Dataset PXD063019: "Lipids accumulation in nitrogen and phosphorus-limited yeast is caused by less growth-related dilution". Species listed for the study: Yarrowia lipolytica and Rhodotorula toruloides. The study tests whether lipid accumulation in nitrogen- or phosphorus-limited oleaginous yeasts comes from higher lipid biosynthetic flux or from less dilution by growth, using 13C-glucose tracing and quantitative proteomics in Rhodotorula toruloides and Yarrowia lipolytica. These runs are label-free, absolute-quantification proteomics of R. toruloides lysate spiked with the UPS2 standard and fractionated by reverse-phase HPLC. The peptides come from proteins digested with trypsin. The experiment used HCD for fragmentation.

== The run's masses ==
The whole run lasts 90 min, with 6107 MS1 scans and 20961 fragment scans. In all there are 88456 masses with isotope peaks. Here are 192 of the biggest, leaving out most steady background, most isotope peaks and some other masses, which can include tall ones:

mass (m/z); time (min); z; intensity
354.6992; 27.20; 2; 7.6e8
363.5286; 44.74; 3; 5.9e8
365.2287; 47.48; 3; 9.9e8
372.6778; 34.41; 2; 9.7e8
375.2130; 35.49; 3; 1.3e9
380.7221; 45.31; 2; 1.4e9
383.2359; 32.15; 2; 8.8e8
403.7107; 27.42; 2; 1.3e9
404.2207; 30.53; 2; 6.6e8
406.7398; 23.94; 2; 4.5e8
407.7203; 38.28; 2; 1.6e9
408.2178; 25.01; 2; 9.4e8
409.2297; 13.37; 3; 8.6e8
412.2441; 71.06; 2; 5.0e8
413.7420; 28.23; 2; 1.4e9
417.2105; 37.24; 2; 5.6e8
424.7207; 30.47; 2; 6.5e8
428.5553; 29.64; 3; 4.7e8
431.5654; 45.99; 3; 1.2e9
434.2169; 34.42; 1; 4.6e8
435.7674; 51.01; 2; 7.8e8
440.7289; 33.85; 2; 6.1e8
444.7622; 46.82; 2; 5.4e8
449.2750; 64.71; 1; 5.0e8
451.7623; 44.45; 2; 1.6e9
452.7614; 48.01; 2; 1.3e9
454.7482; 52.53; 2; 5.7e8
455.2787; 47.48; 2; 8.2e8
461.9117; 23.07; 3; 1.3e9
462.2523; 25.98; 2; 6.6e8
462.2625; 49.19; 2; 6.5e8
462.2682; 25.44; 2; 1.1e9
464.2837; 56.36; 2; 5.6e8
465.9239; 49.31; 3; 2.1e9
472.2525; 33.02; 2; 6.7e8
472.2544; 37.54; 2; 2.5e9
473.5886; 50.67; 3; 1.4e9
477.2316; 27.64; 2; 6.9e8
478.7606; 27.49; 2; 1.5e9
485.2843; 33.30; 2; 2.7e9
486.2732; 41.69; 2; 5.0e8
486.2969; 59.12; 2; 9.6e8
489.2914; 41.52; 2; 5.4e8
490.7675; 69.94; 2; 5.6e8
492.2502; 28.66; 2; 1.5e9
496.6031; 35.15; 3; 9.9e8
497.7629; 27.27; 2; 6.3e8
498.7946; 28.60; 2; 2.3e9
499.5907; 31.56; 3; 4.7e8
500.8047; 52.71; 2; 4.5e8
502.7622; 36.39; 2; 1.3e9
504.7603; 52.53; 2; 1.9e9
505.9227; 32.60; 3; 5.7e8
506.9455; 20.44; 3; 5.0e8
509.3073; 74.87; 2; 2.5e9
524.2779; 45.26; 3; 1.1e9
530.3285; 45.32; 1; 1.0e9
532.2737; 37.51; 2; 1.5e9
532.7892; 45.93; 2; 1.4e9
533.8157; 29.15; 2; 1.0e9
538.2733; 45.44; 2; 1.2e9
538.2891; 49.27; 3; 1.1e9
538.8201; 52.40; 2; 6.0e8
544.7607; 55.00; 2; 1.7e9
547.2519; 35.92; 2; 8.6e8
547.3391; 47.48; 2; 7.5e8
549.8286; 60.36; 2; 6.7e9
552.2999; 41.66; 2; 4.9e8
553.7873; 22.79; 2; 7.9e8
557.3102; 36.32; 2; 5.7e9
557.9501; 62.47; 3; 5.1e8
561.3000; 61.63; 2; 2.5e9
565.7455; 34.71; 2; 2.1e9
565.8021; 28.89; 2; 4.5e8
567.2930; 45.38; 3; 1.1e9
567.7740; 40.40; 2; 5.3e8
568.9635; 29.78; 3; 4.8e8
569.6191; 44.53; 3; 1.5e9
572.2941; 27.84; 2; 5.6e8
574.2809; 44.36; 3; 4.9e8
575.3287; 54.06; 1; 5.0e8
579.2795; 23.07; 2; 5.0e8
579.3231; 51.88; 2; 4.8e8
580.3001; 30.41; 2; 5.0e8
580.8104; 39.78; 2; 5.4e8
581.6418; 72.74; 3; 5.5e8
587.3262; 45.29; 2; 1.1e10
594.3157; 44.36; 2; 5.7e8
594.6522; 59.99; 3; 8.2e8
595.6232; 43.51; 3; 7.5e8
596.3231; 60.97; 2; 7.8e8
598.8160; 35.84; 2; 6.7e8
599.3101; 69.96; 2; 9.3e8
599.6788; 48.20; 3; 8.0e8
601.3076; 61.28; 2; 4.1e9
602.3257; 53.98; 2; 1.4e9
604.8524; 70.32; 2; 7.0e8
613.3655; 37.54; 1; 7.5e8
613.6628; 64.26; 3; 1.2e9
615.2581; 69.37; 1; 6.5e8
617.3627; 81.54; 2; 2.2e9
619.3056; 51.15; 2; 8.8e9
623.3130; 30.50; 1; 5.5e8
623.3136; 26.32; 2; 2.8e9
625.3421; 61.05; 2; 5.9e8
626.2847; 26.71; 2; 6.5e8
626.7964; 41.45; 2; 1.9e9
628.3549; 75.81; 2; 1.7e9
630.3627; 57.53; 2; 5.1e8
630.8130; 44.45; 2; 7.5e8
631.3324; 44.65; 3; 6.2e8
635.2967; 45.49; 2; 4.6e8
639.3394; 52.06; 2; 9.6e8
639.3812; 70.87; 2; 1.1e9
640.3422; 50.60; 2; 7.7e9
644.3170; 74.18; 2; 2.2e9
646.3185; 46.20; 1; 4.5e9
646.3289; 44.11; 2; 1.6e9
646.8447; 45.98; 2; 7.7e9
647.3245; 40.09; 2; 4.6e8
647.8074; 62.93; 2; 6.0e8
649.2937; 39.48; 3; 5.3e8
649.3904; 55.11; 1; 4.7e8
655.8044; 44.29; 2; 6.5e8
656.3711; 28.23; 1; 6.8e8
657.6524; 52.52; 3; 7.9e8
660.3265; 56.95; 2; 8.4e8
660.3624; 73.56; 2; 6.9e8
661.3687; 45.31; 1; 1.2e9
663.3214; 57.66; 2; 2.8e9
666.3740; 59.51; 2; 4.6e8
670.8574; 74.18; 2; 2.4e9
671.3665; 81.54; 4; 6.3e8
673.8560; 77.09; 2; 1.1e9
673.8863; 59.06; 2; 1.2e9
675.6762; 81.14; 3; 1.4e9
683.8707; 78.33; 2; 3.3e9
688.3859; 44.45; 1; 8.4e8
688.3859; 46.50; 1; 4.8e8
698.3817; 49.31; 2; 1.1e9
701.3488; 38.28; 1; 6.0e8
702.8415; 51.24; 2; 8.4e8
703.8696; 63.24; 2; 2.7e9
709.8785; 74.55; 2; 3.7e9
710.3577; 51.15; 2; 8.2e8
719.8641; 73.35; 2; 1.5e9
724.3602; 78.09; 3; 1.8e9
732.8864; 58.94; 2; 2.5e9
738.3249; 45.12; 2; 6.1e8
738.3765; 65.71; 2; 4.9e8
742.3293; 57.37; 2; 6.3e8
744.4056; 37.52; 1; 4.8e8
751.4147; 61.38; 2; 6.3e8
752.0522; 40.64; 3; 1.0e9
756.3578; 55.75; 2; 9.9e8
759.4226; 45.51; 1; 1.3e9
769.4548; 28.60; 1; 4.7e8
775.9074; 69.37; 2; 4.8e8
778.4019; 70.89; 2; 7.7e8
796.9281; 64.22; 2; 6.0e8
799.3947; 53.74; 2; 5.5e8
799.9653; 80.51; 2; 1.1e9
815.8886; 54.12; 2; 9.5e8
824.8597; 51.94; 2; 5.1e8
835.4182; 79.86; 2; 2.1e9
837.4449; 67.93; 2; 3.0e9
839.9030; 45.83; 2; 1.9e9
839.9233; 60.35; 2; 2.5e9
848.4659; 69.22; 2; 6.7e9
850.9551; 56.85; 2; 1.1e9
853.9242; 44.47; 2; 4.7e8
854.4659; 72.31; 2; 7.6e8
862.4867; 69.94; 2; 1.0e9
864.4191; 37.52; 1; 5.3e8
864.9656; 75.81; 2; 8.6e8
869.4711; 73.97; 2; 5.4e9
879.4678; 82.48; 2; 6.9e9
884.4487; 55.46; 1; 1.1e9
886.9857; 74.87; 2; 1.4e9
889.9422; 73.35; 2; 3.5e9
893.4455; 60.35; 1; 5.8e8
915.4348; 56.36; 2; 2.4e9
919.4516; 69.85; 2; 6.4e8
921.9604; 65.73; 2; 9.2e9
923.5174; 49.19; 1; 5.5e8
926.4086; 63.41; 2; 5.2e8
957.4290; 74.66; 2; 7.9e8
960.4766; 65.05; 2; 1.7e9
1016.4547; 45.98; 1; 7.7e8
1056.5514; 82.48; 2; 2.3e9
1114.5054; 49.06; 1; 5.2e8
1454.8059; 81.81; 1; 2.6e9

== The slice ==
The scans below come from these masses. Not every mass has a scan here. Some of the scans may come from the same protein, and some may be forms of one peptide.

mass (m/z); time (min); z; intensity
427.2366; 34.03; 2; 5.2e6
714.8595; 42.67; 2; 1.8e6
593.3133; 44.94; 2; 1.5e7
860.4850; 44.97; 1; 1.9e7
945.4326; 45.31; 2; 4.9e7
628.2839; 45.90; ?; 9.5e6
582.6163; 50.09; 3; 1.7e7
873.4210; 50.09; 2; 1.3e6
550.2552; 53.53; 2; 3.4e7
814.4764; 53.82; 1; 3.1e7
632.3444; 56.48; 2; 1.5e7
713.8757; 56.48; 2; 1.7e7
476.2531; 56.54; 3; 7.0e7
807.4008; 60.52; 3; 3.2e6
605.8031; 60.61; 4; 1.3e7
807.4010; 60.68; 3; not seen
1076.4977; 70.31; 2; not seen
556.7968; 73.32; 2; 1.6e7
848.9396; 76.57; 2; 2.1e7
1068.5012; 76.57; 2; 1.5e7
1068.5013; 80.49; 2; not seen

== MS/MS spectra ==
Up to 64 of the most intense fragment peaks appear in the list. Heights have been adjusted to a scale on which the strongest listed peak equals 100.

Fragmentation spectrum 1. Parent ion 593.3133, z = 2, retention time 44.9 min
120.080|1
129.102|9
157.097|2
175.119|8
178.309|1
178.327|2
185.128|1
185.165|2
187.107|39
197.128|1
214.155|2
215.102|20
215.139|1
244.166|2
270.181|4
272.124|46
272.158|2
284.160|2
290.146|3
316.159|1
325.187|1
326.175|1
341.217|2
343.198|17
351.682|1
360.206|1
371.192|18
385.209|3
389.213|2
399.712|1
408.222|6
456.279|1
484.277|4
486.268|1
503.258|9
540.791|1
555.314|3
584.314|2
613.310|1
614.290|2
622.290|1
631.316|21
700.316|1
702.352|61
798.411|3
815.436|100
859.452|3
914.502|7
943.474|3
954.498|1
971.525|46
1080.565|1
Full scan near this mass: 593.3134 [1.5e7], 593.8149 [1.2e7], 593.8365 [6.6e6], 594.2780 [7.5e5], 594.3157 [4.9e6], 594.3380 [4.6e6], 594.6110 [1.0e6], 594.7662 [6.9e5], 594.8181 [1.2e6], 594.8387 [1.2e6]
Identified fragments:
internal VG-CO	129.102
internal VG	157.097
y1	175.119
internal LA	185.128
a2	187.107
b2	215.102
internal GVL	270.181
b3	272.124
y2	290.146
y5^2	316.159
internal GVLA	341.217
a4	343.198
y6^2	351.682
b4	371.192
y3	389.213
y7-NH3^2	399.712
y7^2	408.222
a5	456.279
b5	484.277
y9^2	486.268
y4	503.258
b6	555.314
p-H2O^2	584.314
y5-H2O	613.310
y5-NH3	614.290
y5	631.316
y6	702.352
y7-NH3	798.411
y7	815.436
y8	914.502
y9-NH3	954.498
y9	971.525
Rank 1: DVGVLAQNVDR
Posterior probability: 0.99
Protein: RHTO0S10e02982g1_1 (RHTO0S_10e02982g, A0A061BAJ0)

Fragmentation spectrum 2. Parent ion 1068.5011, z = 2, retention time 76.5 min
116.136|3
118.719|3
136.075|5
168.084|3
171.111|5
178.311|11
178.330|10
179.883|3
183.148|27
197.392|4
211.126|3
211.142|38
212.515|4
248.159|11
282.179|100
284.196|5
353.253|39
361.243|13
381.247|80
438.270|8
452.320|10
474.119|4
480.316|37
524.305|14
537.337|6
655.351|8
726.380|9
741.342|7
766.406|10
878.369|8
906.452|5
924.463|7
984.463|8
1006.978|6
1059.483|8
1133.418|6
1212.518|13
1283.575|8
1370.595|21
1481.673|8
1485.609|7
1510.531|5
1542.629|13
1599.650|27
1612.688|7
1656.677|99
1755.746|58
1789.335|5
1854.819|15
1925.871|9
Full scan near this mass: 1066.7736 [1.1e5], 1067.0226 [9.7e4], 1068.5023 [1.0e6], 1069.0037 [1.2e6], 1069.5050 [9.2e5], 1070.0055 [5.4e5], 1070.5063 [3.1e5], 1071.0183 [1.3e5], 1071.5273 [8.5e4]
Identified fragments:
imm Y	136.075
internal AV	171.111
a2	183.148
b2	211.142
y2	248.159
b3	282.179
internal LAV	284.196
a4	353.253
y3	361.243
b4	381.247
a5	452.320
b5	480.316
y4	524.305
b6	537.337
y5	655.351
y6	726.380
b9	766.406
y16^2	878.369
b11-H2O	906.452
b11	924.463
y8	984.463
p-H2O^2	1059.483
y9	1212.518
y10	1283.575
y11	1370.595
y12	1485.609
y13	1542.629
y14	1599.650
b16	1612.688
y15	1656.677
y16	1755.746
y17	1854.819
y18	1925.871
Rank 1: PLAVVGGGDSAC(nem)EEAMYLTK
Posterior probability: 0.99
Protein: Thioredoxin reductase (AAT19DRAFT_9688, A0A2T0A2V4)

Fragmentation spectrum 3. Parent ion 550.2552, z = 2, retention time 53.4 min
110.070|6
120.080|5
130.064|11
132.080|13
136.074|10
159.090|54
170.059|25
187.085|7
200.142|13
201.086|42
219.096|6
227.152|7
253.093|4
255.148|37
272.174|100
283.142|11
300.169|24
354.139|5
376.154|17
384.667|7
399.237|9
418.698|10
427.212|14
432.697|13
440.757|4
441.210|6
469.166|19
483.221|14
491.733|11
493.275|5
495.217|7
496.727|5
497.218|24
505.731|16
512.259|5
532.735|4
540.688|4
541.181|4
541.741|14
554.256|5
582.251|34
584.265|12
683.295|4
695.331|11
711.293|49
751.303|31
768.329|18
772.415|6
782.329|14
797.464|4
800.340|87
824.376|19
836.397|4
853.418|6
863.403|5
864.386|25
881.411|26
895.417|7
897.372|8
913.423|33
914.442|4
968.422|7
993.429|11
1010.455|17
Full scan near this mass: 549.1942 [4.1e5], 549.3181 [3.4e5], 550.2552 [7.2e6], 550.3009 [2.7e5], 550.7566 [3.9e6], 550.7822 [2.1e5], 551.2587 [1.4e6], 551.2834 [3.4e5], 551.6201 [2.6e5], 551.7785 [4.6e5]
Identified fragments:
imm H	110.070
imm W	159.090
y2-H2O	201.086
y2	219.096
internal HD	253.093
a2	272.174
b2	300.169
internal SEH	354.139
b6^2	384.667
b7^2	441.210
internal SEHD	469.166
internal EHDL	495.217
b8-H2O^2	496.727
b8^2	505.731
p-NH3^2	541.741
y5	584.265
b6	768.329
y7-H2O	782.329
y7	800.340
a7	853.418
b7-H2O	863.403
b7	881.411
y8-H2O	895.417
y8	913.423
b8	1010.455
Rank 1: WLSEHDLEA
Posterior probability: 0.99
Protein: Thioredoxin reductase (AAT19DRAFT_9688, A0A2T0A2V4)

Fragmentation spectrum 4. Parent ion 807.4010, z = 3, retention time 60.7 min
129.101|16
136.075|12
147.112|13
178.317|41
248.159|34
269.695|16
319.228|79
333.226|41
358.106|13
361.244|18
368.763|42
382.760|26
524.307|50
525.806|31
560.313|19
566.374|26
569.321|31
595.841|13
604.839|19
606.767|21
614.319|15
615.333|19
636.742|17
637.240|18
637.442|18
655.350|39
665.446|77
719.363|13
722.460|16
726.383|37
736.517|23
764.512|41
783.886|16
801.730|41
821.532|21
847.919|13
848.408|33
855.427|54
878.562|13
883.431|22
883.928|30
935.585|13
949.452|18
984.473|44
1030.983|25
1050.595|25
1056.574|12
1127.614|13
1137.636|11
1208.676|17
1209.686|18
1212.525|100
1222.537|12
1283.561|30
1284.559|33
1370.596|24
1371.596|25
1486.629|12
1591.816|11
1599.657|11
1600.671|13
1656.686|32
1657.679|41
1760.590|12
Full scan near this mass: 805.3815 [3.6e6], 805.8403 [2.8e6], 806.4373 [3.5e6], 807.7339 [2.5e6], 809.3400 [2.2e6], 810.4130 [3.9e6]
Against scan 2, the neutral mass is about 284.19 Da heavier. The peaks in common include that scan's y5, y6, y8, y9, y10, y11, y14 and y15. Shifted by that mass: that scan's b3 to 566.374 (b5 here), b4 to 665.446 (b6 here), b5 to 764.512 (b7 here), b6 to 821.532 (b8 here), b9 to 1050.595 (b11 here).
Identified fragments:
y1-H2O	129.101
imm Y	136.075
y1	147.112
y2	248.159
b6^2	333.226
internal C(nem)E	358.106
y3	361.244
b7^2	382.760
y4	524.307
b11^2	525.806
b12-H2O^2	560.313
b5	566.374
b12^2	569.321
b13-H2O^2	595.841
b13^2	604.839
y9^2	606.767
y5	655.350
b6	665.446
y6	726.383
a7	736.517
b7	764.512
p-NH3^3	801.730
b8	821.532
b16^2	847.919
y7	855.427
b9	878.562
b17^2	883.431
b17^2 isotope	883.928
b10	935.585
y8	984.473
b11	1050.595
b12	1137.636
b13	1208.676
b13 isotope	1209.686
y9	1212.525
y10	1283.561
y10 isotope	1284.559
y11	1370.596
y11 isotope	1371.596
y14	1599.657
y14 isotope	1600.671
y15	1656.686
y15 isotope	1657.679
Rank 1: RKPLAVVGGGDSAC(nem)EEAMYLTK
Posterior probability: 0.99
Protein: Thioredoxin reductase (AAT19DRAFT_9688, A0A2T0A2V4)

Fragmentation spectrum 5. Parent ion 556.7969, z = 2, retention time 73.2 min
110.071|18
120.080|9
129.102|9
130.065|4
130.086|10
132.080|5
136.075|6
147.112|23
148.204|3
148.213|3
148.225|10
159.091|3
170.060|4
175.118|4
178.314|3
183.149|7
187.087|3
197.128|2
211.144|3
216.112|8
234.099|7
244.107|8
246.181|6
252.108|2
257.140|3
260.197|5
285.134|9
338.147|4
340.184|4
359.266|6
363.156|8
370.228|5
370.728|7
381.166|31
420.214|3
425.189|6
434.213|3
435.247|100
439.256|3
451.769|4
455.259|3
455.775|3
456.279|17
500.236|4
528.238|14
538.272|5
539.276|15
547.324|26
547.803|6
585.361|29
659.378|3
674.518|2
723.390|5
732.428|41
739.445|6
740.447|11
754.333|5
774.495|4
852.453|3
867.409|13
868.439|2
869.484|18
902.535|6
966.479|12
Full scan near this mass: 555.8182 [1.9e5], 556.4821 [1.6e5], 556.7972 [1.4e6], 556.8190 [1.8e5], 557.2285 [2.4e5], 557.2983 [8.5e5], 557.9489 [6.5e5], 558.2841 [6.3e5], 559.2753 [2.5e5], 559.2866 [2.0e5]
Identified fragments:
imm H	110.071
imm F	120.080
y1-H2O	129.102
y1-NH3	130.086
y1	147.112
imm W	159.091
a2	216.112
b2	244.107
y2	246.181
internal HF-CO	257.140
internal HF	285.134
internal PEL	340.184
y3	359.266
b3-H2O	363.156
b3	381.166
b7^2	434.213
y7^2	435.247
internal PELV	439.256
a4	500.236
b4	528.238
y5	585.361
y6	732.428
b6	754.333
y7-NH3	852.453
b7	867.409
y7	869.484
b8	966.479
Rank 1: GWHFPELVK
Posterior probability: 0.99
Protein: Nucleolar protein 56 (RHTO0S_05e08856g, A0A061ATF1)

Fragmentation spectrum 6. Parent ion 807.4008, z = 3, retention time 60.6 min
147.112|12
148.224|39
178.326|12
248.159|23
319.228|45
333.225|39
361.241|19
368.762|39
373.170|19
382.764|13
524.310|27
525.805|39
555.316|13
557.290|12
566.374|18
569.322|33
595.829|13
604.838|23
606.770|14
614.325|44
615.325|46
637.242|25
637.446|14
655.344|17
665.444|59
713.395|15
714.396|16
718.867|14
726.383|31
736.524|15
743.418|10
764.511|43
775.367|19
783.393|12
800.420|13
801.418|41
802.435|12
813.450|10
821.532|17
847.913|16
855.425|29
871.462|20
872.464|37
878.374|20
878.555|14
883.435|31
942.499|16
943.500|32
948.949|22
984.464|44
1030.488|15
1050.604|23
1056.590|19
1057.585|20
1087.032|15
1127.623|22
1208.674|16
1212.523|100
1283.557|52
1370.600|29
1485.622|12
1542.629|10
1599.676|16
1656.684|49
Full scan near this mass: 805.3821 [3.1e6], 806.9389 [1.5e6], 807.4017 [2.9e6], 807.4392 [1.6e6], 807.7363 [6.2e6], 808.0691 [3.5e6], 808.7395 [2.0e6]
Same precursor as scan 4 and at about the same time. The peaks in common include scan 4's y7, y8, y9, y9^2, y10, y11, y14 and y15.
Identified fragments:
y1	147.112
y2	248.159
b6^2	333.225
y3	361.241
b7^2	382.764
y4	524.310
b11^2	525.805
b5	566.374
b12^2	569.322
b13-H2O^2	595.829
b13^2	604.838
y9^2	606.770
a6	637.446
y5	655.344
b6	665.444
b14^2	718.867
y6	726.383
b7	764.511
b15^2	783.393
b8	821.532
b16^2	847.913
y7	855.425
y16^2	878.374
b9	878.555
b17^2	883.435
b18^2	948.949
y8	984.464
b19^2	1030.488
b11	1050.604
b20^2	1087.032
b13	1208.674
y9	1212.523
y10	1283.557
y11	1370.600
y12	1485.622
y13	1542.629
y14	1599.676
y15	1656.684
Rank 1: RKPLAVVGGGDSAC(nem)EEAMYLTK
Posterior probability: 0.99
Protein: Thioredoxin reductase (AAT19DRAFT_9688, A0A2T0A2V4)

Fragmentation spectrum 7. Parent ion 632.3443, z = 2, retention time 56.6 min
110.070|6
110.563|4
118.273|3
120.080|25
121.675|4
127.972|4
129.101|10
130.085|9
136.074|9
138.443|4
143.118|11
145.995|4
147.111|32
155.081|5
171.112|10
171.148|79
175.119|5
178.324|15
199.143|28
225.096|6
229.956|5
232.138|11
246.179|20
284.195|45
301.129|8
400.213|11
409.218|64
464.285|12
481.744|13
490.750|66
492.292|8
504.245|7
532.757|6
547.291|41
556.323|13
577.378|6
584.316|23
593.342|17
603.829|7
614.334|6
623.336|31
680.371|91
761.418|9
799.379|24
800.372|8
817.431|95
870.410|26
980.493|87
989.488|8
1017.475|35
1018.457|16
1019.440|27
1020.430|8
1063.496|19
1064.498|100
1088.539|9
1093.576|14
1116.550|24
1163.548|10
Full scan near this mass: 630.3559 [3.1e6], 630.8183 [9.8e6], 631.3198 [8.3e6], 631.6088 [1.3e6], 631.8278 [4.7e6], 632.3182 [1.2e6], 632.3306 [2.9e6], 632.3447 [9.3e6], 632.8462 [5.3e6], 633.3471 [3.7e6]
Identified fragments:
imm H	110.070
imm F	120.080
imm Y	136.074
a2	143.118
b2	171.112
y1	175.119
internal HS	225.096
y2	232.138
b3	284.195
internal YH	301.129
y7-H2O^2	400.213
y7^2	409.218
y8-H2O^2	481.744
y8^2	490.750
y4	492.292
y9^2	547.291
a5	556.323
b5	584.316
y5	593.342
y10^2	603.829
p-H2O^2	623.336
y6	680.371
y7	817.431
y8	980.493
y9	1093.576
Rank 1: GLIYHSTFIGR
Posterior probability: 0.99
Protein: Nucleolar protein 56 (RHTO0S_05e08856g, A0A061ATF1)

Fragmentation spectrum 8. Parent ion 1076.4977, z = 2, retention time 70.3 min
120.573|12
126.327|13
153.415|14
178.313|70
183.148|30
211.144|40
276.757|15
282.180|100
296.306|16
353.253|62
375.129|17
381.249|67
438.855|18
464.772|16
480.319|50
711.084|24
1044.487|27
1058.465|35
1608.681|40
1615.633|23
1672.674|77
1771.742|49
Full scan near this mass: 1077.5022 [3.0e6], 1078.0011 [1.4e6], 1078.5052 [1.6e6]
Against scan 2, this peptide measures about 15.99 Da heavier. The peaks in common include that scan's b2, b3, b4 and b5. Moved by the same mass: that scan's y14 to 1615.633, y15 to 1672.674, y16 to 1771.742.
Identified fragments:
a2	183.148
b2	211.144
b3	282.180
a4	353.253
b4	381.249
b5	480.319
y15-CH4SO	1608.681
y14	1615.633
y15	1672.674
y16	1771.742
Rank 1: PLAVVGGGDSAC(nem)EEAM(ox)YLTK
Posterior probability: 0.90
Protein: Thioredoxin reductase (AAT19DRAFT_9688, A0A2T0A2V4)

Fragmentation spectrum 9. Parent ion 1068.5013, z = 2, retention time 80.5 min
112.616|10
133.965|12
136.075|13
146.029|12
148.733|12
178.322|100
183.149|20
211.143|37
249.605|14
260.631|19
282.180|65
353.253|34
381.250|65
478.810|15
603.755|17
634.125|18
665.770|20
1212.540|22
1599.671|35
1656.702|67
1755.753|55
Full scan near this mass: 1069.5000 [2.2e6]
The same precursor as scan 2, but 4 min later. Recurring here: that scan's b2, b3, b4, y9, y14, y15 and y16.
Identified fragments:
imm Y	136.075
a2	183.149
b2	211.143
b3	282.180
a4	353.253
b4	381.250
y9	1212.540
y14	1599.671
y15	1656.702
y16	1755.753
Rank 1: PLAVVGGGDSAC(nem)EEAMYLTK
Posterior probability: 0.90
Protein: Thioredoxin reductase (AAT19DRAFT_9688, A0A2T0A2V4)

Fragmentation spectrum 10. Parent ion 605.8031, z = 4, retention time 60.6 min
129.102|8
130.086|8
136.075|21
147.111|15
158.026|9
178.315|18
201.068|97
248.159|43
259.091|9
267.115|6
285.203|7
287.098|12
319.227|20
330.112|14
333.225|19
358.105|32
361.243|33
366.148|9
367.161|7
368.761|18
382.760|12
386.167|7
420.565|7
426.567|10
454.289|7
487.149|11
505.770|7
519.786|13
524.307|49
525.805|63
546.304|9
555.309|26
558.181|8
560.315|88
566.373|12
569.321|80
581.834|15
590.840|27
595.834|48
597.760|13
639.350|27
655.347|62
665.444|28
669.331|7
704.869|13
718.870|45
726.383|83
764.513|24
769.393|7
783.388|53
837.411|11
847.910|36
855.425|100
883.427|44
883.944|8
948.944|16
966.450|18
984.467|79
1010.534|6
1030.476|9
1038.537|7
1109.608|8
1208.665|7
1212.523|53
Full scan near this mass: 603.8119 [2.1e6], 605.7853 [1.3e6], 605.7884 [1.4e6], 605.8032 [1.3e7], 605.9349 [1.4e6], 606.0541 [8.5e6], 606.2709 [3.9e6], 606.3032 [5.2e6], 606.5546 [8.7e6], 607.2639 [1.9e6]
The same neutral mass as scan 4, in a different charge state and at about the same time. The peaks in common include that scan's y2, y3, y4, y5, y6, y7, y8 and y9.
Identified fragments:
y1-H2O	129.102
y1-NH3	130.086
imm Y	136.075
y1	147.111
y2	248.159
internal EE	259.091
b2	285.203
internal GGGD	287.098
internal C(nem)E-CO	330.112
b6^2	333.225
internal C(nem)E	358.105
y3	361.243
internal AMY	366.148
b7^2	382.760
internal C(nem)EE	487.149
y4	524.307
b11^2	525.805
internal AC(nem)EE	558.181
b12-H2O^2	560.315
b5	566.373
b12^2	569.321
b13-H2O^2	595.834
y9-H2O^2	597.760
y5	655.347
b6	665.444
b14^2	718.870
y6	726.383
b7	764.513
b15^2	783.388
y7-H2O	837.411
b16^2	847.910
y7	855.425
b17^2	883.427
b18^2	948.944
y8-H2O	966.450
y8	984.467
b19^2	1030.476
b13	1208.665
y9	1212.523
Rank 1: RKPLAVVGGGDSAC(nem)EEAMYLTK
Posterior probability: 0.99
Protein: Thioredoxin reductase (AAT19DRAFT_9688, A0A2T0A2V4)

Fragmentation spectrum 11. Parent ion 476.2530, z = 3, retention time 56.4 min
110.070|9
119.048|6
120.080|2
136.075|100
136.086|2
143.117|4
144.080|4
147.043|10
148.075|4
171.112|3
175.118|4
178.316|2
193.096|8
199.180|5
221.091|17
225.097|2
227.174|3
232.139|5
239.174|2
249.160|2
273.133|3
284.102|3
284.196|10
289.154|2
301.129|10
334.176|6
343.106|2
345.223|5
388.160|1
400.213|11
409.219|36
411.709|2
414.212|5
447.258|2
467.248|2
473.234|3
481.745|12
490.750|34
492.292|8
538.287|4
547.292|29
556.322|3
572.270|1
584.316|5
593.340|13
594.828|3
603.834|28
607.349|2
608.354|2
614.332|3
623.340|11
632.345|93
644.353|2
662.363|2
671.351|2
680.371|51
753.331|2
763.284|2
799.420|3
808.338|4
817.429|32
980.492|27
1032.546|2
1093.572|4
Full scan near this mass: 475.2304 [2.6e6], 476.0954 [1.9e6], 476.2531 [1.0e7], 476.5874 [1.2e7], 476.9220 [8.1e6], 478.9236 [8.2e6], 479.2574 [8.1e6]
Compared with scan 7, this peptide measures about 163.06 Da heavier. Recurring here: that scan's y6, y7, y7^2, y8, y8^2, y9, y9^2 and y10^2. Shifted by that mass: that scan's b2 to 334.176 (b3 here), b3 to 447.258 (b4 here).
Identified fragments:
imm H	110.070
imm F	120.080
imm Y	136.075
internal GL-CO	143.117
internal GL	171.112
y1	175.118
a2	193.096
internal LI-CO	199.180
b2	221.091
internal HS	225.097
internal LI	227.174
y2	232.139
internal YH-CO	273.133
internal GLI	284.196
internal YH	301.129
b3	334.176
y3	345.223
internal YHS	388.160
y7-H2O^2	400.213
y7^2	409.219
internal IYH	414.212
b4	447.258
y8-H2O^2	481.745
y8^2	490.750
y4	492.292
y9-H2O^2	538.287
y9^2	547.292
y5	593.340
y10-H2O^2	594.828
y10^2	603.834
y11-H2O^2	623.340
y11^2	632.345
y6-H2O	662.363
y6	680.371
y7-H2O	799.420
y7	817.429
y8	980.492
y9	1093.572
Rank 1: YGLIYHSTFIGR
Posterior probability: 0.99
Protein: Nucleolar protein 56 (RHTO0S_05e08856g, A0A061ATF1)

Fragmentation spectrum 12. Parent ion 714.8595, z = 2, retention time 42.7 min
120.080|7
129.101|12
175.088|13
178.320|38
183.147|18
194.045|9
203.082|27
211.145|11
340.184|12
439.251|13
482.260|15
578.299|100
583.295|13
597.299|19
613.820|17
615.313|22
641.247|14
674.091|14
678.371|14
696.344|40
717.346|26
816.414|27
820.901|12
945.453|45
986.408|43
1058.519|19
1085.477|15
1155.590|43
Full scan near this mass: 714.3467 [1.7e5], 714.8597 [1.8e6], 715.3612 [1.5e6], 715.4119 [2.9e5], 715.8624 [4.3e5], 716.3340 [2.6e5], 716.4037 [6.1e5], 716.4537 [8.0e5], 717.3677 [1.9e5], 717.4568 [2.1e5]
Identified fragments:
y1-H2O	129.101
a2	175.088
b2	203.082
internal PIE	340.184
internal PIEV	439.251
y12^2	578.299
y13^2	613.820
y8	717.346
y9	816.414
y10	945.453
y12	1155.590
Rank 1: AMAPIEVNGGAAAEK
Posterior probability: 0.90
Protein: Thioredoxin reductase (AAT19DRAFT_9688, A0A2T0A2V4)

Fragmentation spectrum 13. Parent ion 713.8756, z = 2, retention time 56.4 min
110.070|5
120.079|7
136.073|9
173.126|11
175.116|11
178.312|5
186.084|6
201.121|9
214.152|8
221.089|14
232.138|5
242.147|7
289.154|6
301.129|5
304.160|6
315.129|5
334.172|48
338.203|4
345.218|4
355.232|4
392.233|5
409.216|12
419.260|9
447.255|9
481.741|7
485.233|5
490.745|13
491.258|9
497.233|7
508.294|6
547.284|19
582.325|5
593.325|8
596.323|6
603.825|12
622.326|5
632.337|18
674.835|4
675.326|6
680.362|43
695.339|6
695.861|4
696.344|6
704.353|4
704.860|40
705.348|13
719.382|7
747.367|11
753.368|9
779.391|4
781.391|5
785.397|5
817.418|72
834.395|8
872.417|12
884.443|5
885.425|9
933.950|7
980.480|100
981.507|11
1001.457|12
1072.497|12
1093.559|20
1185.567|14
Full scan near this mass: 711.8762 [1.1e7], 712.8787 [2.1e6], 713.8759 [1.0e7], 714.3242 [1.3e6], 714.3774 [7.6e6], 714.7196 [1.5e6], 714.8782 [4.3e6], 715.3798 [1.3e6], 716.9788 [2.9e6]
The same neutral mass as scan 11, in a different charge state and at about the same time. Shared peaks include scan 11's y7, y7^2, y8, y8^2, y9, y9^2, y10^2 and y11^2.
Identified fragments:
imm H	110.070
imm F	120.079
imm Y	136.073
y1	175.116
b2	221.089
y2	232.138
b3	334.172
y3	345.218
y7^2	409.216
a4	419.260
b4	447.255
y8-H2O^2	481.741
y8^2	490.745
y9^2	547.284
y5	593.325
y10^2	603.825
y11^2	632.337
y6	680.362
p-H2O^2	704.860
p-NH3^2	705.348
a6	719.382
b6	747.367
y7	817.418
b7	834.395
y8	980.480
y9	1093.559
Rank 1: YGLIYHSTFIGR
Posterior probability: 0.99
Protein: Nucleolar protein 56 (RHTO0S_05e08856g, A0A061ATF1)

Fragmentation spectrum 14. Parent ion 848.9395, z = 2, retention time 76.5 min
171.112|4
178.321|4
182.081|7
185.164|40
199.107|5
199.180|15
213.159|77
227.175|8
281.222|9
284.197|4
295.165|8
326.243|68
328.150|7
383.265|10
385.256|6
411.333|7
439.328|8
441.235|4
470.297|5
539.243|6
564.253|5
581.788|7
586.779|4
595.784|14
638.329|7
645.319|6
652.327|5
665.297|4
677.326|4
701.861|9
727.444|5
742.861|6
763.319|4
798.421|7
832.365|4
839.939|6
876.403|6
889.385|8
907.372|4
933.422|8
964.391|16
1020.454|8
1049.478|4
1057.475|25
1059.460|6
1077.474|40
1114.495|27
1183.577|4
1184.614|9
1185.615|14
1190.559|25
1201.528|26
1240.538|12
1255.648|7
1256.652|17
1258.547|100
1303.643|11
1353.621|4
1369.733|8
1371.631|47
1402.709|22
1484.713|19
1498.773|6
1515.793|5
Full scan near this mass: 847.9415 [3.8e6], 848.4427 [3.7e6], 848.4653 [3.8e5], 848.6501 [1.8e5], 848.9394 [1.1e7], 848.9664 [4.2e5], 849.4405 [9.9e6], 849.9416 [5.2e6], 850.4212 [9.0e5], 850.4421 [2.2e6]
Identified fragments:
internal IG	171.112
y1	182.081
a2	185.164
internal II-CO	199.180
b2	213.159
internal II	227.175
internal IIG	284.197
y2	295.165
b3	326.243
internal VIIG	383.265
a4	411.333
b4	439.328
b14^2	701.861
y14^2	742.861
y6	832.365
p-H2O^2	839.939
y7	889.385
y9	1057.475
y10	1114.495
y11	1201.528
y12-H2O	1240.538
y12	1258.547
y13-H2O	1353.621
y13	1371.631
b14	1402.709
y14	1484.713
b15	1515.793
Rank 1: LVIIGSGPAGHTC(nem)AIY
Posterior probability: 0.99
Protein: Thioredoxin reductase (AAT19DRAFT_9688, A0A2T0A2V4)

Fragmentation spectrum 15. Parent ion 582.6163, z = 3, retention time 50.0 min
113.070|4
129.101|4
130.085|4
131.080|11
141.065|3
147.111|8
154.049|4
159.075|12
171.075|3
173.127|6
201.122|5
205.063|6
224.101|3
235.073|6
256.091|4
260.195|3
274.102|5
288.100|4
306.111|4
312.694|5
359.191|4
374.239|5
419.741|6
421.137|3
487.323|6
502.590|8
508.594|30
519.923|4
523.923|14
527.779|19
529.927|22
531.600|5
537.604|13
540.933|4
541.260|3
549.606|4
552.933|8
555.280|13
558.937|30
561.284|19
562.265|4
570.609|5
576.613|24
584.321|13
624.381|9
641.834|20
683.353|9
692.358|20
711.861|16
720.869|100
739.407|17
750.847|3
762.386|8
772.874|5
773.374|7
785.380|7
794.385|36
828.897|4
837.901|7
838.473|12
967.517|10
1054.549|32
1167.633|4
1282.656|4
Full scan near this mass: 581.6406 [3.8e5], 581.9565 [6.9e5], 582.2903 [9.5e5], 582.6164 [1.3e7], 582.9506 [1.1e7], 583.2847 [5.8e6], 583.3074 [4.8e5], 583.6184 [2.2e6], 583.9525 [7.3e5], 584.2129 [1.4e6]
Identified fragments:
y1-H2O	129.101
y1-NH3	130.085
a2	131.080
b2-H2O	141.065
y1	147.111
b2	159.075
internal IS-CO	173.127
internal IS	201.122
internal M(ox)G	205.063
internal SM(ox)	235.073
internal GTD-H2O	256.091
y2	260.195
internal GTD	274.102
b3-H2O	288.100
b3	306.111
y5^2	312.694
y3	374.239
y7^2	419.741
internal M(ox)GTD	421.137
y4	487.323
y9^2	527.779
y14^3	529.927
y15^3	558.937
p-CH4SO^3	561.284
p-H2O^3	576.613
y10^2	584.321
y5	624.381
y11^2	641.834
y12-H2O^2	683.353
y12^2	692.358
y13-H2O^2	711.861
y13^2	720.869
y6	739.407
y14-CH4SO^2	762.386
y14-H2O^2	785.380
y14^2	794.385
y15-H2O^2	828.897
y15^2	837.901
y7	838.473
y8	967.517
y9	1054.549
y10	1167.633
y11	1282.656
Rank 1: ASM(ox)GTDISEVDHLNIK
Posterior probability: 0.99
Protein: Nucleolar protein 56 (RHTO0S_05e08856g, A0A061ATF1)

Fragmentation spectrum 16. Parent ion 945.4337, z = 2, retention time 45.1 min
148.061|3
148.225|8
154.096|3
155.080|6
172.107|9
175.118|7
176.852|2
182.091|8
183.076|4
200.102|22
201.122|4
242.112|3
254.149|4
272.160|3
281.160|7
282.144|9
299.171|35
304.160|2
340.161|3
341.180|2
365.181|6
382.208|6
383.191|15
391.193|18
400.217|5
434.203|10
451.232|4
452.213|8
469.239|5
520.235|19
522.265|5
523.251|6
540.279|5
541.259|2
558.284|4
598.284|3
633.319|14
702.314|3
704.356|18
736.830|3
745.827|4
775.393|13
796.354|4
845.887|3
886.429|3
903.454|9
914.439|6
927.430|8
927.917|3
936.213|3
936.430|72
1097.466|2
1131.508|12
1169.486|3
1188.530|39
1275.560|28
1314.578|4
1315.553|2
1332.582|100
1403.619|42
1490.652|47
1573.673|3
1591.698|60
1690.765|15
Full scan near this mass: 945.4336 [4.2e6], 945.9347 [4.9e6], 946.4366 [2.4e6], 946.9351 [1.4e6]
Identified fragments:
a2	172.107
y1	175.118
b2-H2O	182.091
b2-NH3	183.076
b2	200.102
internal VT	201.122
internal AVT-H2O	254.149
internal AVT	272.160
b3-H2O	281.160
b3-NH3	282.144
b3	299.171
y2	304.160
b4-H2O	382.208
b4-NH3	383.191
y3	391.193
b4	400.217
b5-H2O	469.239
y4	520.235
b6-H2O	540.279
b6-NH3	541.259
b6	558.284
b7-NH3	598.284
y5	633.319
y13^2	702.314
y6	704.356
y14-H2O^2	736.830
y14^2	745.827
y7	775.393
y15^2	796.354
y16^2	845.887
y8-NH3	886.429
y8	903.454
p-H2O^2	936.430
b11-H2O	1097.466
y9	1131.508
b12-NH3	1169.486
y10	1188.530
y11	1275.560
y12-H2O	1314.578
y12-NH3	1315.553
y12	1332.582
y13	1403.619
y14	1490.652
y15	1591.698
y16	1690.765
Rank 1: QAVTSAGSGC(nem)QAALESER
Posterior probability: 0.99
Protein: Thioredoxin reductase (AAT19DRAFT_9688, A0A2T0A2V4)

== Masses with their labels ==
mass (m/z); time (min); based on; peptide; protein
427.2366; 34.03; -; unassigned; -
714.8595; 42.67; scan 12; AMAPIEVNGGAAAEK; Thioredoxin reductase (A0A2T0A2V4)
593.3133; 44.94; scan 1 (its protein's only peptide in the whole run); DVGVLAQNVDR; RHTO0S10e02982g1_1 (A0A061BAJ0) (rests on one peptide)
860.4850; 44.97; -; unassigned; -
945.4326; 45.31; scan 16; QAVTSAGSGC(nem)QAALESER; Thioredoxin reductase (A0A2T0A2V4)
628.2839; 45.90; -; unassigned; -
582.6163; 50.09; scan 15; ASM(ox)GTDISEVDHLNIK; Nucleolar protein 56 (A0A061ATF1)
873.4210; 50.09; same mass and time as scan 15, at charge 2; ASM(ox)GTDISEVDHLNIK; Nucleolar protein 56 (A0A061ATF1)
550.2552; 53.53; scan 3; WLSEHDLEA; Thioredoxin reductase (A0A2T0A2V4)
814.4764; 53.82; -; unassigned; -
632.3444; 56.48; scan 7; GLIYHSTFIGR; Nucleolar protein 56 (A0A061ATF1)
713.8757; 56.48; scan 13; YGLIYHSTFIGR; Nucleolar protein 56 (A0A061ATF1)
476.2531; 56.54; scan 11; YGLIYHSTFIGR; Nucleolar protein 56 (A0A061ATF1)
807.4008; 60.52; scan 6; RKPLAVVGGGDSAC(nem)EEAMYLTK; Thioredoxin reductase (A0A2T0A2V4)
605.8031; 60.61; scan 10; RKPLAVVGGGDSAC(nem)EEAMYLTK; Thioredoxin reductase (A0A2T0A2V4)
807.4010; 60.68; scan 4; RKPLAVVGGGDSAC(nem)EEAMYLTK; Thioredoxin reductase (A0A2T0A2V4)
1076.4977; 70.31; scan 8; PLAVVGGGDSAC(nem)EEAM(ox)YLTK; Thioredoxin reductase (A0A2T0A2V4)
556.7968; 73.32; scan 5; GWHFPELVK; Nucleolar protein 56 (A0A061ATF1)
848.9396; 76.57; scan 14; LVIIGSGPAGHTC(nem)AIY; Thioredoxin reductase (A0A2T0A2V4)
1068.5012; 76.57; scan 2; PLAVVGGGDSAC(nem)EEAMYLTK; Thioredoxin reductase (A0A2T0A2V4)
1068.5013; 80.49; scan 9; PLAVVGGGDSAC(nem)EEAMYLTK; Thioredoxin reductase (A0A2T0A2V4)

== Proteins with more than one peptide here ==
- Scans 2, 3, 4, 6, 8, 9, 10, 12, 14 and 16: 6 peptides of Thioredoxin reductase (AAT19DRAFT_9688, A0A2T0A2V4). These scans cover residues 70-84, 91-106, 239-260 and 381-407 of its 407 residues.
- Scans 5, 7, 11, 13 and 15: 4 peptides of Nucleolar protein 56 (RHTO0S_05e08856g, A0A061ATF1). These scans cover residues 192-200, 249-264 and 347-358 of its 510 residues.